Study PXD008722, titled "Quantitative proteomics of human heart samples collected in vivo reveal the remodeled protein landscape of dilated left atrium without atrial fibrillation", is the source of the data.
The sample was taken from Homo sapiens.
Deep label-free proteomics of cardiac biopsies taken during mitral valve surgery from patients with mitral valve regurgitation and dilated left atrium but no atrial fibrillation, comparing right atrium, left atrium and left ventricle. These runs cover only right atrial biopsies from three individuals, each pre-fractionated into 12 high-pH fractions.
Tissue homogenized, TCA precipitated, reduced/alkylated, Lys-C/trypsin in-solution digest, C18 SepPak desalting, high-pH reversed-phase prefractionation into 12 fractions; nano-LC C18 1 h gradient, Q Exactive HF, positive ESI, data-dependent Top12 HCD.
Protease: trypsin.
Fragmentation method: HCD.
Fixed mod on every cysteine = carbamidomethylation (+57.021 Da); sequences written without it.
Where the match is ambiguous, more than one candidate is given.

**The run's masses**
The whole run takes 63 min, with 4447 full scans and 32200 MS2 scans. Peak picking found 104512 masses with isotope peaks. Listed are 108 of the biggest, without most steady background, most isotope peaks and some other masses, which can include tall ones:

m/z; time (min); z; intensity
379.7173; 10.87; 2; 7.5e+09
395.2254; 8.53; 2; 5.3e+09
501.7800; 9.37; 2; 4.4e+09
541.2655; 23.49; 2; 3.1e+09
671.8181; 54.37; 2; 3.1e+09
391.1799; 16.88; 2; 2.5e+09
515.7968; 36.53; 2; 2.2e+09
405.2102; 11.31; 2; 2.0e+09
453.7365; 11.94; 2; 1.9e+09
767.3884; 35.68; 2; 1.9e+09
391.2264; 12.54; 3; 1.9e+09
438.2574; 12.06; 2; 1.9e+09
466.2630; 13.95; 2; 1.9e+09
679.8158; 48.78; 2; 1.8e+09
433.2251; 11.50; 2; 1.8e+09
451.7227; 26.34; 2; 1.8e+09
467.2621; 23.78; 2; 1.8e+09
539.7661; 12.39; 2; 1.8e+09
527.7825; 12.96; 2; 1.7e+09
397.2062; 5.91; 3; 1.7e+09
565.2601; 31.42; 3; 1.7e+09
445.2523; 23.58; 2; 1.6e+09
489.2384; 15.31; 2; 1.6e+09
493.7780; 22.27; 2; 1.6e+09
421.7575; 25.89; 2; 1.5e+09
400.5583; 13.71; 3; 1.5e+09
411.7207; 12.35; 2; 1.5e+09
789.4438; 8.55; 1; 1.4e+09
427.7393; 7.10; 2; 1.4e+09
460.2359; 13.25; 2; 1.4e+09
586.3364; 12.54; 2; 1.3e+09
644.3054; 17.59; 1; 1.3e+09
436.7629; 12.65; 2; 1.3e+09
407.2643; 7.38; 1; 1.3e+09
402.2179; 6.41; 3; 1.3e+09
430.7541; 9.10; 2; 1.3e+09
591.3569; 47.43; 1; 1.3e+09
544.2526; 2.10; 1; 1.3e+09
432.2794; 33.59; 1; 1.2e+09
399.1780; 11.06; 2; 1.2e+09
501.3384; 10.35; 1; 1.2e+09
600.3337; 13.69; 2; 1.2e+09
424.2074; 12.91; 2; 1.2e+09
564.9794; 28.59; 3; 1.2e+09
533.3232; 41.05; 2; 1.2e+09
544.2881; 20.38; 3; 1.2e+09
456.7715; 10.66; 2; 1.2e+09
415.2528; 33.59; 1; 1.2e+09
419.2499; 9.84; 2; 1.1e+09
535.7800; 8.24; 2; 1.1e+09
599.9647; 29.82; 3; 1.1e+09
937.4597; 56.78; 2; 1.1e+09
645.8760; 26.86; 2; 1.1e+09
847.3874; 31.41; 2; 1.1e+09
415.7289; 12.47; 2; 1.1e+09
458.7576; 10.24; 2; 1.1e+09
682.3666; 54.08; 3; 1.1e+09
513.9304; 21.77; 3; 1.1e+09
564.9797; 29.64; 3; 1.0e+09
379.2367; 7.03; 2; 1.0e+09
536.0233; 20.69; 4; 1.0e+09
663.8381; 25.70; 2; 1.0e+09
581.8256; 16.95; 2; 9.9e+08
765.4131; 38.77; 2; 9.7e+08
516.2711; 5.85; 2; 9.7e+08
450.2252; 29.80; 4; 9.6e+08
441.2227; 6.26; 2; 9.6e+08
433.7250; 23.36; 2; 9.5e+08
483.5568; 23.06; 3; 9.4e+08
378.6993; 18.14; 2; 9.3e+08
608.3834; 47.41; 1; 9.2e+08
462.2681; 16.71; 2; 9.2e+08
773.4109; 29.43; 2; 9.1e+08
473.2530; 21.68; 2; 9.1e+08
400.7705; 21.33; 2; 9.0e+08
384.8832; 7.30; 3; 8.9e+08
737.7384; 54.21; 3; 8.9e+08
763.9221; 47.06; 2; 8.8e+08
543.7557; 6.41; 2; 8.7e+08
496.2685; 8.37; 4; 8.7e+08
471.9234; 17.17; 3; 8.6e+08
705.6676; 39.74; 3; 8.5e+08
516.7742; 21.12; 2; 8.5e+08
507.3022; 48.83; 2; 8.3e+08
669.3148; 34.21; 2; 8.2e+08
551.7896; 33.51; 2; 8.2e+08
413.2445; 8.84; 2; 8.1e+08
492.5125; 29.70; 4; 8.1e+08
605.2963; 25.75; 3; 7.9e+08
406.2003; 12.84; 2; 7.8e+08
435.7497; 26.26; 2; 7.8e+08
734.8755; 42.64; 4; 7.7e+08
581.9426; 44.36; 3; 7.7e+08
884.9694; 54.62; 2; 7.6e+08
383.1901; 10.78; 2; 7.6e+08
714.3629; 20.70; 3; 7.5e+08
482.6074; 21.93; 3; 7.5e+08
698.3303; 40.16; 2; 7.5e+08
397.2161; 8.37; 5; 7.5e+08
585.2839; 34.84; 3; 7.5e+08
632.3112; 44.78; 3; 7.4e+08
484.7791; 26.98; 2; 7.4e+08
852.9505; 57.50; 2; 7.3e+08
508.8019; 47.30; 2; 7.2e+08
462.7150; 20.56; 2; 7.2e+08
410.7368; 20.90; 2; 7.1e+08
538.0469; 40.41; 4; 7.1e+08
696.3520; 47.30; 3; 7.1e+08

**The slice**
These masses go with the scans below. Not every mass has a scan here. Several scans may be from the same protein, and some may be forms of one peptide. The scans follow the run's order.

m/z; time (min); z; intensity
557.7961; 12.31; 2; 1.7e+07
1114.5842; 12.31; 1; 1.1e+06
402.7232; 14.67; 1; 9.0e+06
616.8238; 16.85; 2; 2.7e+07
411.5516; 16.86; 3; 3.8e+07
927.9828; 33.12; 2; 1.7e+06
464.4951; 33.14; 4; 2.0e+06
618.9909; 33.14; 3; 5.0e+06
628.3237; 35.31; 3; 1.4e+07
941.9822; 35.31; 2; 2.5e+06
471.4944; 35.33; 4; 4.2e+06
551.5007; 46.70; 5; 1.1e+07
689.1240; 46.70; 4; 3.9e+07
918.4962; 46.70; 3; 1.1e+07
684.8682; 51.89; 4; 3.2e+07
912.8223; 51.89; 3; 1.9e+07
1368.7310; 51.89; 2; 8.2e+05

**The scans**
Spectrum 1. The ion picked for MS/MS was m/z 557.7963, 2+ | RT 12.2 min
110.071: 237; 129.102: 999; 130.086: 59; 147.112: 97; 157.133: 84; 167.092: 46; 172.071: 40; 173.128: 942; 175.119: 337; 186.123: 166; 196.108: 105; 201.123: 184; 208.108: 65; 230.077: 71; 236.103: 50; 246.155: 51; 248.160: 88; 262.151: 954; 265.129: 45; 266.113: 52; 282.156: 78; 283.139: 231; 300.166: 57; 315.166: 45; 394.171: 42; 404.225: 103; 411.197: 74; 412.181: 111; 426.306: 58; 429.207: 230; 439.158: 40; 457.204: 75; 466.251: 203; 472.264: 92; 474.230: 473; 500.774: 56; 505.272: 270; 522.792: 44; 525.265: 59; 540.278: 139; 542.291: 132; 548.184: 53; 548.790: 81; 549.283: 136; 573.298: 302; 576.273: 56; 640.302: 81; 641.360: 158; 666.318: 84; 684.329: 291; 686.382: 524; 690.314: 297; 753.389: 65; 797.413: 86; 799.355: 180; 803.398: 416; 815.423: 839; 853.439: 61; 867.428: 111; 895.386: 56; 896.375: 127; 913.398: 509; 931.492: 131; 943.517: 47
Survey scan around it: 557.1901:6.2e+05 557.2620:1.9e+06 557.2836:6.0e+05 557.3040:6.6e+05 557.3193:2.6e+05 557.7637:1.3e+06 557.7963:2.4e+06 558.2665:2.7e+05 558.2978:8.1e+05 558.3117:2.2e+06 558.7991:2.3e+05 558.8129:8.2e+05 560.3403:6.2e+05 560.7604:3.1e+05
Interpreted peaks:
ion	m/z
y1+	175.119
y2+	262.151
y4+	474.230
y5+	573.298
y6+	686.382
y7+	815.423
y8+	943.517
y8++	472.264
y9++	500.774
b2+	172.071
b3+	300.166
b4+	429.207
b5+	542.291
b6+	641.360
b8+	853.439
y4-NH3+	457.204
y7-H2O+	797.413
b3-H2O+	282.156
b3-NH3+	283.139
b4-H2O+	411.197
b4-NH3+	412.181
b5-NH3+	525.265
p-H2O++	548.790
p-NH3++	549.283
internal GK	186.123
internal GKE	315.166
Peptide: NGKELVPDSR
Certainty: 99%

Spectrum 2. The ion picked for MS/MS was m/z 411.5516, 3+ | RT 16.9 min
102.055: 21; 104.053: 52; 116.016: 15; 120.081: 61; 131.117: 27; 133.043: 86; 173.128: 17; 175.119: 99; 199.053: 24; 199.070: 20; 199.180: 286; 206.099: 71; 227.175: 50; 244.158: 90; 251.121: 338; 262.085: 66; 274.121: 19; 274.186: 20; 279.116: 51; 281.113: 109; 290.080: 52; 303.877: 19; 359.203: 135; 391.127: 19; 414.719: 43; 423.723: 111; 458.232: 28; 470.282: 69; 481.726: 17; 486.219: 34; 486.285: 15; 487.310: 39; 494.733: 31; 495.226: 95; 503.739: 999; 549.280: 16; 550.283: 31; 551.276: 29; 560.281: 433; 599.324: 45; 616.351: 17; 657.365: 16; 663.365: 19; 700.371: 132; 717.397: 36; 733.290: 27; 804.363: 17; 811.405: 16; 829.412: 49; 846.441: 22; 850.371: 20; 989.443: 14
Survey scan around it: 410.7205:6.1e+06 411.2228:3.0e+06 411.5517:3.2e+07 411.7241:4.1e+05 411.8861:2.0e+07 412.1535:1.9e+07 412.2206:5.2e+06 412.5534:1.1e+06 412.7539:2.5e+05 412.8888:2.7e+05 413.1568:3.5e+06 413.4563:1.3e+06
Interpreted peaks:
ion	m/z
y1+	175.119
y2+	274.186
y4+	487.310
y4++	244.158
y5+	616.351
y6+	717.397
y6++	359.203
y7+	846.441
y7++	423.723
y8++	503.739
y9++	560.281
b2+	227.175
y4-NH3+	470.282
y5-NH3+	599.324
y6-NH3+	700.371
y7-NH3+	829.412
y7-H2O++	414.719
y8-NH3+	989.443
y8-H2O++	494.733
y8-NH3++	495.226
y9-H2O++	551.276
a2+	199.180
internal CE-CO	262.085
internal LC	274.121
internal CE	290.080
internal CET	391.127
imm E	102.055
imm C(cam)	133.043
Peptide: LLCETEGRVR
Certainty: 99%

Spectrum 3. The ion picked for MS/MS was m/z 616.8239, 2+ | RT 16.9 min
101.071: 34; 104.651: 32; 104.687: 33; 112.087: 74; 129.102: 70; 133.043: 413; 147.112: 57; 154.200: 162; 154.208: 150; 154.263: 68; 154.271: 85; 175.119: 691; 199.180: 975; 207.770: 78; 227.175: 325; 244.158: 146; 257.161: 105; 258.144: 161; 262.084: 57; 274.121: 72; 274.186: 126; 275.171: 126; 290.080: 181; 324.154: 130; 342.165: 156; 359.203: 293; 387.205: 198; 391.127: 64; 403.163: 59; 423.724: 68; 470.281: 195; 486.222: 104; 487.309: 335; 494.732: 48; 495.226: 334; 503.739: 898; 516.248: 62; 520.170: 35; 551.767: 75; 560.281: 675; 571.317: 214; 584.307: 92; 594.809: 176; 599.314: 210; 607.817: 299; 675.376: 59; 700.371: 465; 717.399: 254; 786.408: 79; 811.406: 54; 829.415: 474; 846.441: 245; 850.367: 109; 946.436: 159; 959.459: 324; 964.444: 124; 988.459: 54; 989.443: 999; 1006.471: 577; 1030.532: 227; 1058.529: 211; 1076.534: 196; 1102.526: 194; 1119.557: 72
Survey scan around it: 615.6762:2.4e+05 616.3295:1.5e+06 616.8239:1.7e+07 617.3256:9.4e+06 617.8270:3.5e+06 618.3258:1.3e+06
Same neutral mass as scan 2, at another charge and at about the same time. The peaks in common include that scan's y2+, y4+, y6+, y6++, y7+, y7++, y8++ and y9++.
Interpreted peaks:
ion	m/z
y1+	175.119
y2+	274.186
y4+	487.309
y6+	717.399
y6++	359.203
y7+	846.441
y7++	423.724
y8+	1006.471
y8++	503.739
y9+	1119.557
y9++	560.281
b2+	227.175
b3+	387.205
b4+	516.248
b8+	959.459
b9+	1058.529
y2-NH3+	257.161
y4-NH3+	470.281
y6-NH3+	700.371
y7-NH3+	829.415
y8-H2O+	988.459
y8-NH3+	989.443
y8-H2O++	494.732
y8-NH3++	495.226
y9-NH3+	1102.526
y9-NH3++	551.767
a2+	199.180
a9+	1030.532
p-H2O++	607.817
internal CE-CO	262.084
internal LC	274.121
internal CE	290.080
internal CET	391.127
internal LCE	403.163
internal CETE	520.170
imm R-NH3	112.087
imm C(cam)	133.043
Peptide: LLCETEGRVR
Certainty: 99%

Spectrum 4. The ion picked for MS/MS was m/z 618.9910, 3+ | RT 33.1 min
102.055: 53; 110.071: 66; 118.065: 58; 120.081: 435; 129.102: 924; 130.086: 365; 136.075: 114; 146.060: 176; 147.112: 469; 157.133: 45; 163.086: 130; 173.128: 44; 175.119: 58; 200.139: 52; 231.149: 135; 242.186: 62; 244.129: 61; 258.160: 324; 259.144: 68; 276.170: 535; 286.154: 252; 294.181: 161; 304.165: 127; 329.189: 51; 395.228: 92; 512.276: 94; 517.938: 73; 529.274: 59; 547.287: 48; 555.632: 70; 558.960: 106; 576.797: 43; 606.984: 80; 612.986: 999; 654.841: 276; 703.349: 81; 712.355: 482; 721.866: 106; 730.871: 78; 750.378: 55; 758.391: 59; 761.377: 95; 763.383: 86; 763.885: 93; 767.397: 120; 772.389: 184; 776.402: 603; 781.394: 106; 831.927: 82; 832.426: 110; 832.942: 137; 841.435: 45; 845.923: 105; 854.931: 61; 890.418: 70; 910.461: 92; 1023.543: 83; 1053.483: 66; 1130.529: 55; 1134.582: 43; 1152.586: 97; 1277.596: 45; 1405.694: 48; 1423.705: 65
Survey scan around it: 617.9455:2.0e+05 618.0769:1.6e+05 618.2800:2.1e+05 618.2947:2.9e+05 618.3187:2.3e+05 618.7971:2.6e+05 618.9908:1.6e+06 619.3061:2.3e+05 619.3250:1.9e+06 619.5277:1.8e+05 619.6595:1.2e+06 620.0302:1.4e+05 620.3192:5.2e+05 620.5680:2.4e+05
Interpreted peaks:
ion	m/z
y1+	147.112
y2+	294.181
y3+	395.228
y7+	910.461
y8+	1023.543
y8++	512.276
y9+	1152.586
y9++	576.797
y11++	654.841
y12+	1423.705
y12++	712.355
y13++	776.402
y13+++	517.938
y14++	832.942
y14+++	555.632
b2+	304.165
b4+	547.287
b7+	832.426
b12++	730.871
b13++	781.394
b14++	854.931
y1-H2O+	129.102
y1-NH3+	130.086
y9-H2O+	1134.582
y12-H2O+	1405.694
y12-H2O++	703.349
y13-H2O++	767.397
b2-H2O+	286.154
b4-H2O+	529.274
b12-H2O++	721.866
b13-H2O++	772.389
b14-H2O++	845.923
a1+	163.086
a2+	276.170
p-H2O+++	612.986
internal LK	242.186
internal KD	244.129
imm E	102.055
imm F	120.081
Peptide: W(kyn)LKDGVELTREETFK
Certainty: 90%

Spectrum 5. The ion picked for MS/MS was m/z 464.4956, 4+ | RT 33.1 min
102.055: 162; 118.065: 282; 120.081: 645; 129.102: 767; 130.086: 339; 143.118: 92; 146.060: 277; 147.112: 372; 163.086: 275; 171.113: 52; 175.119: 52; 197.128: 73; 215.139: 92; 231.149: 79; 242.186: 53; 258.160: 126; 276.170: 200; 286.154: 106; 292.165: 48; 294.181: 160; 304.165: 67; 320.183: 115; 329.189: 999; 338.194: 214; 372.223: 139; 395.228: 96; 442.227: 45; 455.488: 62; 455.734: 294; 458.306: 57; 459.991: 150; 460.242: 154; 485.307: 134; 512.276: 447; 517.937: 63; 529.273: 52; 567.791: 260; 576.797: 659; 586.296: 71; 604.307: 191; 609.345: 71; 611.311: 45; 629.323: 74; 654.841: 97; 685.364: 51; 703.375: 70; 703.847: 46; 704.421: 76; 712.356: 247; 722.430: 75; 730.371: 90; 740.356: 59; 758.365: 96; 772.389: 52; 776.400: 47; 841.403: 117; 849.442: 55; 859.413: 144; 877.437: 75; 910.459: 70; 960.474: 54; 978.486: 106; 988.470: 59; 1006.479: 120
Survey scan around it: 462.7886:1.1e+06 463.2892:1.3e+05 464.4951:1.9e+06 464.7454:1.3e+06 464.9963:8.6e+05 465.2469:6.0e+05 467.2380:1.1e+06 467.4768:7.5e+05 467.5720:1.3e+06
The same neutral mass as scan 4, in a different charge state and at about the same time. Shared peaks include scan 4's y3+, y7+, y8++, y9++, y11++, y12++, y13++ and y13+++.
Interpreted peaks:
ion	m/z
y1+	147.112
y2+	294.181
y3+	395.228
y7+	910.459
y7++	455.734
y8++	512.276
y9++	576.797
y11++	654.841
y12++	712.356
y13++	776.400
y13+++	517.937
b2+	304.165
b5+	604.307
b6+	703.375
y1-H2O+	129.102
y1-NH3+	130.086
y9-H2O++	567.791
y12-NH3++	703.847
b2-H2O+	286.154
b4-H2O+	529.273
b5-H2O+	586.296
b6-H2O+	685.364
b13-H2O++	772.389
a1+	163.086
a2+	276.170
p-H2O++++	459.991
p-NH3++++	460.242
internal LT-H2O	197.128
internal LT	215.139
internal LK	242.186
imm E	102.055
imm F	120.081
Peptide: W(kyn)LKDGVELTREETFK
Certainty: 90%

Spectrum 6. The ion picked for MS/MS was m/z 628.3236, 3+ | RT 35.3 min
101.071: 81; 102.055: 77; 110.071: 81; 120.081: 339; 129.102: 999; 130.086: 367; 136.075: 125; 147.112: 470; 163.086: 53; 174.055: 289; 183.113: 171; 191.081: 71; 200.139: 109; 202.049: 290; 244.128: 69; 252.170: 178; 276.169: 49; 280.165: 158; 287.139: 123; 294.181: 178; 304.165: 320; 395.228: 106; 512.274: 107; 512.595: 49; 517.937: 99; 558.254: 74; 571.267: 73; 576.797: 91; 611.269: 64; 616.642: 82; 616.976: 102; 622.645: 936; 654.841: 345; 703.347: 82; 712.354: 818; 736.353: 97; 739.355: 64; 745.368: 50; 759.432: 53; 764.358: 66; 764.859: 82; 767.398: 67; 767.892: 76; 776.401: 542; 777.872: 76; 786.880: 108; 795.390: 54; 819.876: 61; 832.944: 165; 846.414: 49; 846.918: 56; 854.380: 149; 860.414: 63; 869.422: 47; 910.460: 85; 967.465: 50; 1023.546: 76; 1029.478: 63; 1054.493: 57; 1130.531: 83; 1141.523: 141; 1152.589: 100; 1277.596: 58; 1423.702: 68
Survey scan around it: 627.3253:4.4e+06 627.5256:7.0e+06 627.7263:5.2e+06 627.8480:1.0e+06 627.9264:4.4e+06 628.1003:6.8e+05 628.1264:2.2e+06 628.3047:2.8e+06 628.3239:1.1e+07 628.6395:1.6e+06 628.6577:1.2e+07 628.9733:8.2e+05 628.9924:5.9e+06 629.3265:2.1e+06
Compared with scan 5, the neutral mass is about 28.00 Da heavier. The peaks in common include that scan's y3+, y7+, y8++, y9++, y11++, y12++, y13++ and y13+++.
Interpreted peaks:
ion	m/z
y1+	147.112
y2+	294.181
y3+	395.228
y7+	910.460
y8+	1023.546
y8++	512.274
y9+	1152.589
y9++	576.797
y11++	654.841
y12+	1423.702
y12++	712.354
y13++	776.401
y13+++	517.937
y14++	832.944
b7+	860.414
b13++	795.390
y1-H2O+	129.102
y1-NH3+	130.086
y2-H2O+	276.169
y12-H2O++	703.347
y13-H2O++	767.398
y13-NH3++	767.892
b4-NH3+	558.254
b12-NH3++	736.353
b13-NH3++	786.880
a1+	191.081
a2+	304.165
p-NH3+++	622.645
internal KD	244.128
imm E	102.055
imm F	120.081
Peptide: W(diox)LKDGVELTREETFK
Certainty: 90%

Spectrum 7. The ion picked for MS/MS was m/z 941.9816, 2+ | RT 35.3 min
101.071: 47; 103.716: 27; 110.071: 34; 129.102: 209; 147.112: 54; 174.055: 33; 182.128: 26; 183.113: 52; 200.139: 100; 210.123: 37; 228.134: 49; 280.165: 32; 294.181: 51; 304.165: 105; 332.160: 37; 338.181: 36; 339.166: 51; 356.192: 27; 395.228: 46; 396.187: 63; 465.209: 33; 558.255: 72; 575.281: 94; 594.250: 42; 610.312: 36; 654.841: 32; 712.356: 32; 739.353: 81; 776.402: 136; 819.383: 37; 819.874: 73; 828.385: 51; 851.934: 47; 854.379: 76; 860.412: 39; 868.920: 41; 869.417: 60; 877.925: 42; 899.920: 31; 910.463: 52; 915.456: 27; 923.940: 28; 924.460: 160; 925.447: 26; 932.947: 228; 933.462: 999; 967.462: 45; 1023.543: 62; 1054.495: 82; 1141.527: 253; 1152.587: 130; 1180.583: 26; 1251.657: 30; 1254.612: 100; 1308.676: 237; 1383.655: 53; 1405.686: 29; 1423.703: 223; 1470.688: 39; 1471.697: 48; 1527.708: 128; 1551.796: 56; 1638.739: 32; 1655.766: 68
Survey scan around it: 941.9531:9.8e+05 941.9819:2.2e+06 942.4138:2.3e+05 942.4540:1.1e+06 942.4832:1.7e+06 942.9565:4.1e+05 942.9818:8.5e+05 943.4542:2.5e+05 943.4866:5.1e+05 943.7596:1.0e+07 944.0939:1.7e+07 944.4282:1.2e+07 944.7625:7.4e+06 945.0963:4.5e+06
Same neutral mass as scan 6, in a different charge state and at about the same time. Shared peaks include that scan's y3+, y7+, y8+, y9+, y11++, y12+, y12++ and y13++.
Interpreted peaks:
ion	m/z
y1+	147.112
y2+	294.181
y3+	395.228
y7+	910.463
y8+	1023.543
y9+	1152.587
y10+	1251.657
y11+	1308.676
y11++	654.841
y12+	1423.703
y12++	712.356
y13+	1551.796
y13++	776.402
b2+	332.160
b4+	575.281
b7+	860.412
b14++	868.920
y1-H2O+	129.102
y12-H2O+	1405.686
b4-NH3+	558.255
b12-NH3+	1471.697
a2+	304.165
p-NH3++	933.462
b14++ 13C	869.417
Peptide: W(diox)LKDGVELTREETFK
Certainty: 90%

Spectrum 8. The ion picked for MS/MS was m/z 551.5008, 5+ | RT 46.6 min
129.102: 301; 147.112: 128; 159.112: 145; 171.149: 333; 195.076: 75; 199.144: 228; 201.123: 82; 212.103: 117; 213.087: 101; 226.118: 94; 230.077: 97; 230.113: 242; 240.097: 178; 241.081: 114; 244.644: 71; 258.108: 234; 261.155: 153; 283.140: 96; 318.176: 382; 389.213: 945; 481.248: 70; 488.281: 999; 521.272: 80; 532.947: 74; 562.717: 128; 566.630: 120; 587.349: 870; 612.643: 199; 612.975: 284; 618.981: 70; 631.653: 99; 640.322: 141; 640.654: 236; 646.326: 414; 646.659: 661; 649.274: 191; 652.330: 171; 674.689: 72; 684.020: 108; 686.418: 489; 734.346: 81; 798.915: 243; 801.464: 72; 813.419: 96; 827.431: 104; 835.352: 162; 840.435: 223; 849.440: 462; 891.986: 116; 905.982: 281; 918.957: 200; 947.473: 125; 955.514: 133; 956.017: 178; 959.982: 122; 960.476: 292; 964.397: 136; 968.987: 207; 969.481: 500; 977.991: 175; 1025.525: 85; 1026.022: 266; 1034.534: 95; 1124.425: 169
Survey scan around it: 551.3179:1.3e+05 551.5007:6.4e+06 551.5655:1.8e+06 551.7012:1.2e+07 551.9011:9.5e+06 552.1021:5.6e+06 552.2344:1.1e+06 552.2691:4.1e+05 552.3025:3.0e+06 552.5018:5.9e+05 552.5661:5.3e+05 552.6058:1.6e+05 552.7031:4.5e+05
Interpreted peaks:
ion	m/z
y1+	147.112
y2+	261.155
y3+	318.176
y4+	389.213
y5+	488.281
y5++	244.644
y6+	587.349
y7+	686.418
y17++	905.982
b2+	258.108
b17++	977.991
b17+++	652.330
b18++	1034.534
y1-H2O+	129.102
b2-H2O+	240.097
b2-NH3+	241.081
b7-NH3+	813.419
b9-NH3++	521.272
b16-NH3++	918.957
b17-H2O++	968.987
b17-NH3++	969.481
b18-H2O++	1025.525
b18-NH3++	1026.022
a2+	230.113
internal VV-CO	171.149
internal VV	199.144
internal PD	213.087
Peptide: QEPPKIHLDCPGRIPDTIVVVAGNK
Certainty: 90%

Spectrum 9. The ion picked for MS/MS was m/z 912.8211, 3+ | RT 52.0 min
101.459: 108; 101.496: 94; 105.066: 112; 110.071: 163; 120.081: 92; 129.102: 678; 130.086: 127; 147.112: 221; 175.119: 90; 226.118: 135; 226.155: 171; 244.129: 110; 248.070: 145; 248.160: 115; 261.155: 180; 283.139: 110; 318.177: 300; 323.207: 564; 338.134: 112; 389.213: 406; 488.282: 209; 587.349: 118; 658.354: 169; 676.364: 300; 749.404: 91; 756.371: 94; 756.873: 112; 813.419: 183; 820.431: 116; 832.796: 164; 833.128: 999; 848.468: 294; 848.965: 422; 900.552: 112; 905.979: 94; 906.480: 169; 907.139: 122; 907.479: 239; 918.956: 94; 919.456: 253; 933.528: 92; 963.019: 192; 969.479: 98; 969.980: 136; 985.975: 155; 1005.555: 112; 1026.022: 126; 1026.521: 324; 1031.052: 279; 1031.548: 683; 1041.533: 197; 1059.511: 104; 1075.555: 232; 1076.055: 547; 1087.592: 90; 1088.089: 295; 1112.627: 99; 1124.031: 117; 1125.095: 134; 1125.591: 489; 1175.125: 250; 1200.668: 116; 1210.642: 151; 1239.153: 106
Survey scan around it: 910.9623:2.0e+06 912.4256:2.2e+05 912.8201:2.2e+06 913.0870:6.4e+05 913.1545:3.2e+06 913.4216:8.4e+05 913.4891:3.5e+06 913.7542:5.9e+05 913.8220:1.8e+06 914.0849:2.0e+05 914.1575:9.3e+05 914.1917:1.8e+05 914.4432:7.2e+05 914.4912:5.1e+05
Relative to scan 8, this peptide measures about 17.03 Da lighter. The peaks in common include that scan's y1+, y2+, y3+, y4+, y5+, y6+ and y17++. Moved by the same mass, divided by the ion's charge: that scan's b17++ to 969.479, b18++ to 1026.022.
Interpreted peaks:
ion	m/z
y1+	147.112
y2+	261.155
y3+	318.177
y4+	389.213
y5+	488.282
y6+	587.349
y9+	900.552
y11+	1112.627
y16++	848.468
y17++	905.979
y19++	1031.052
y20++	1087.592
y23+++	832.796
b3+	338.134
b6+	676.364
b7+	813.419
b9+	1041.533
b13++	756.371
b16++	918.956
b17++	969.479
b18++	1026.022
b19++	1075.555
b20++	1125.095
y1-H2O+	129.102
y1-NH3+	130.086
y2-NH3+	244.129
b6-H2O+	658.354
p-NH3+++	907.139
internal PPK	323.207
imm H	110.071
b13++ 13C	756.873
y16++ 13C	848.965
y17++ 13C	906.480
p-NH3+++ 13C	907.479
b17++ 13C	969.980
b19++ 13C	1076.055
Peptide: (pyro)-QEPPKIHLDCPGRIPDTIVVVAGNK
Certainty: 99%

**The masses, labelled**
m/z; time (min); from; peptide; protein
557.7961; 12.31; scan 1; NGKELVPDSR; MYBPC3
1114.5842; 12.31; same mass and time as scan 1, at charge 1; NGKELVPDSR; MYBPC3
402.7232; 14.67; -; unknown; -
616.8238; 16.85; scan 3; LLCETEGRVR; MYBPC3
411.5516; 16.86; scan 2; LLCETEGRVR; MYBPC3
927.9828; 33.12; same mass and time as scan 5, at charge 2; W(kyn)LKDGVELTREETFK; MYBPC3
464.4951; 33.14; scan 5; W(kyn)LKDGVELTREETFK; MYBPC3
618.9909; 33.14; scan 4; W(kyn)LKDGVELTREETFK; MYBPC3
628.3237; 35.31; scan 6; W(diox)LKDGVELTREETFK; MYBPC3
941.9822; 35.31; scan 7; W(diox)LKDGVELTREETFK; MYBPC3
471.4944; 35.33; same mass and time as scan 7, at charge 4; W(diox)LKDGVELTREETFK; MYBPC3
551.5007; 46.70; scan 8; QEPPKIHLDCPGRIPDTIVVVAGNK; MYBPC3
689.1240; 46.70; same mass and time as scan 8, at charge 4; QEPPKIHLDCPGRIPDTIVVVAGNK; MYBPC3
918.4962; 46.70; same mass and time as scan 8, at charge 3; QEPPKIHLDCPGRIPDTIVVVAGNK; MYBPC3
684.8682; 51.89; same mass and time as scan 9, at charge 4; (pyro)-QEPPKIHLDCPGRIPDTIVVVAGNK; MYBPC3
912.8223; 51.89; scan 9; (pyro)-QEPPKIHLDCPGRIPDTIVVVAGNK; MYBPC3
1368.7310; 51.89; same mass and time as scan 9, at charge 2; (pyro)-QEPPKIHLDCPGRIPDTIVVVAGNK; MYBPC3

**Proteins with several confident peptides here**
- Scans 1, 2, 3, 4, 5, 6, 7, 8 and 9: 4 peptides of Myosin-binding protein C, cardiac-type (MYBPC3, Q14896). These scans cover residues 486-500, 580-589, 642-666 and 717-726 of its 1274 residues.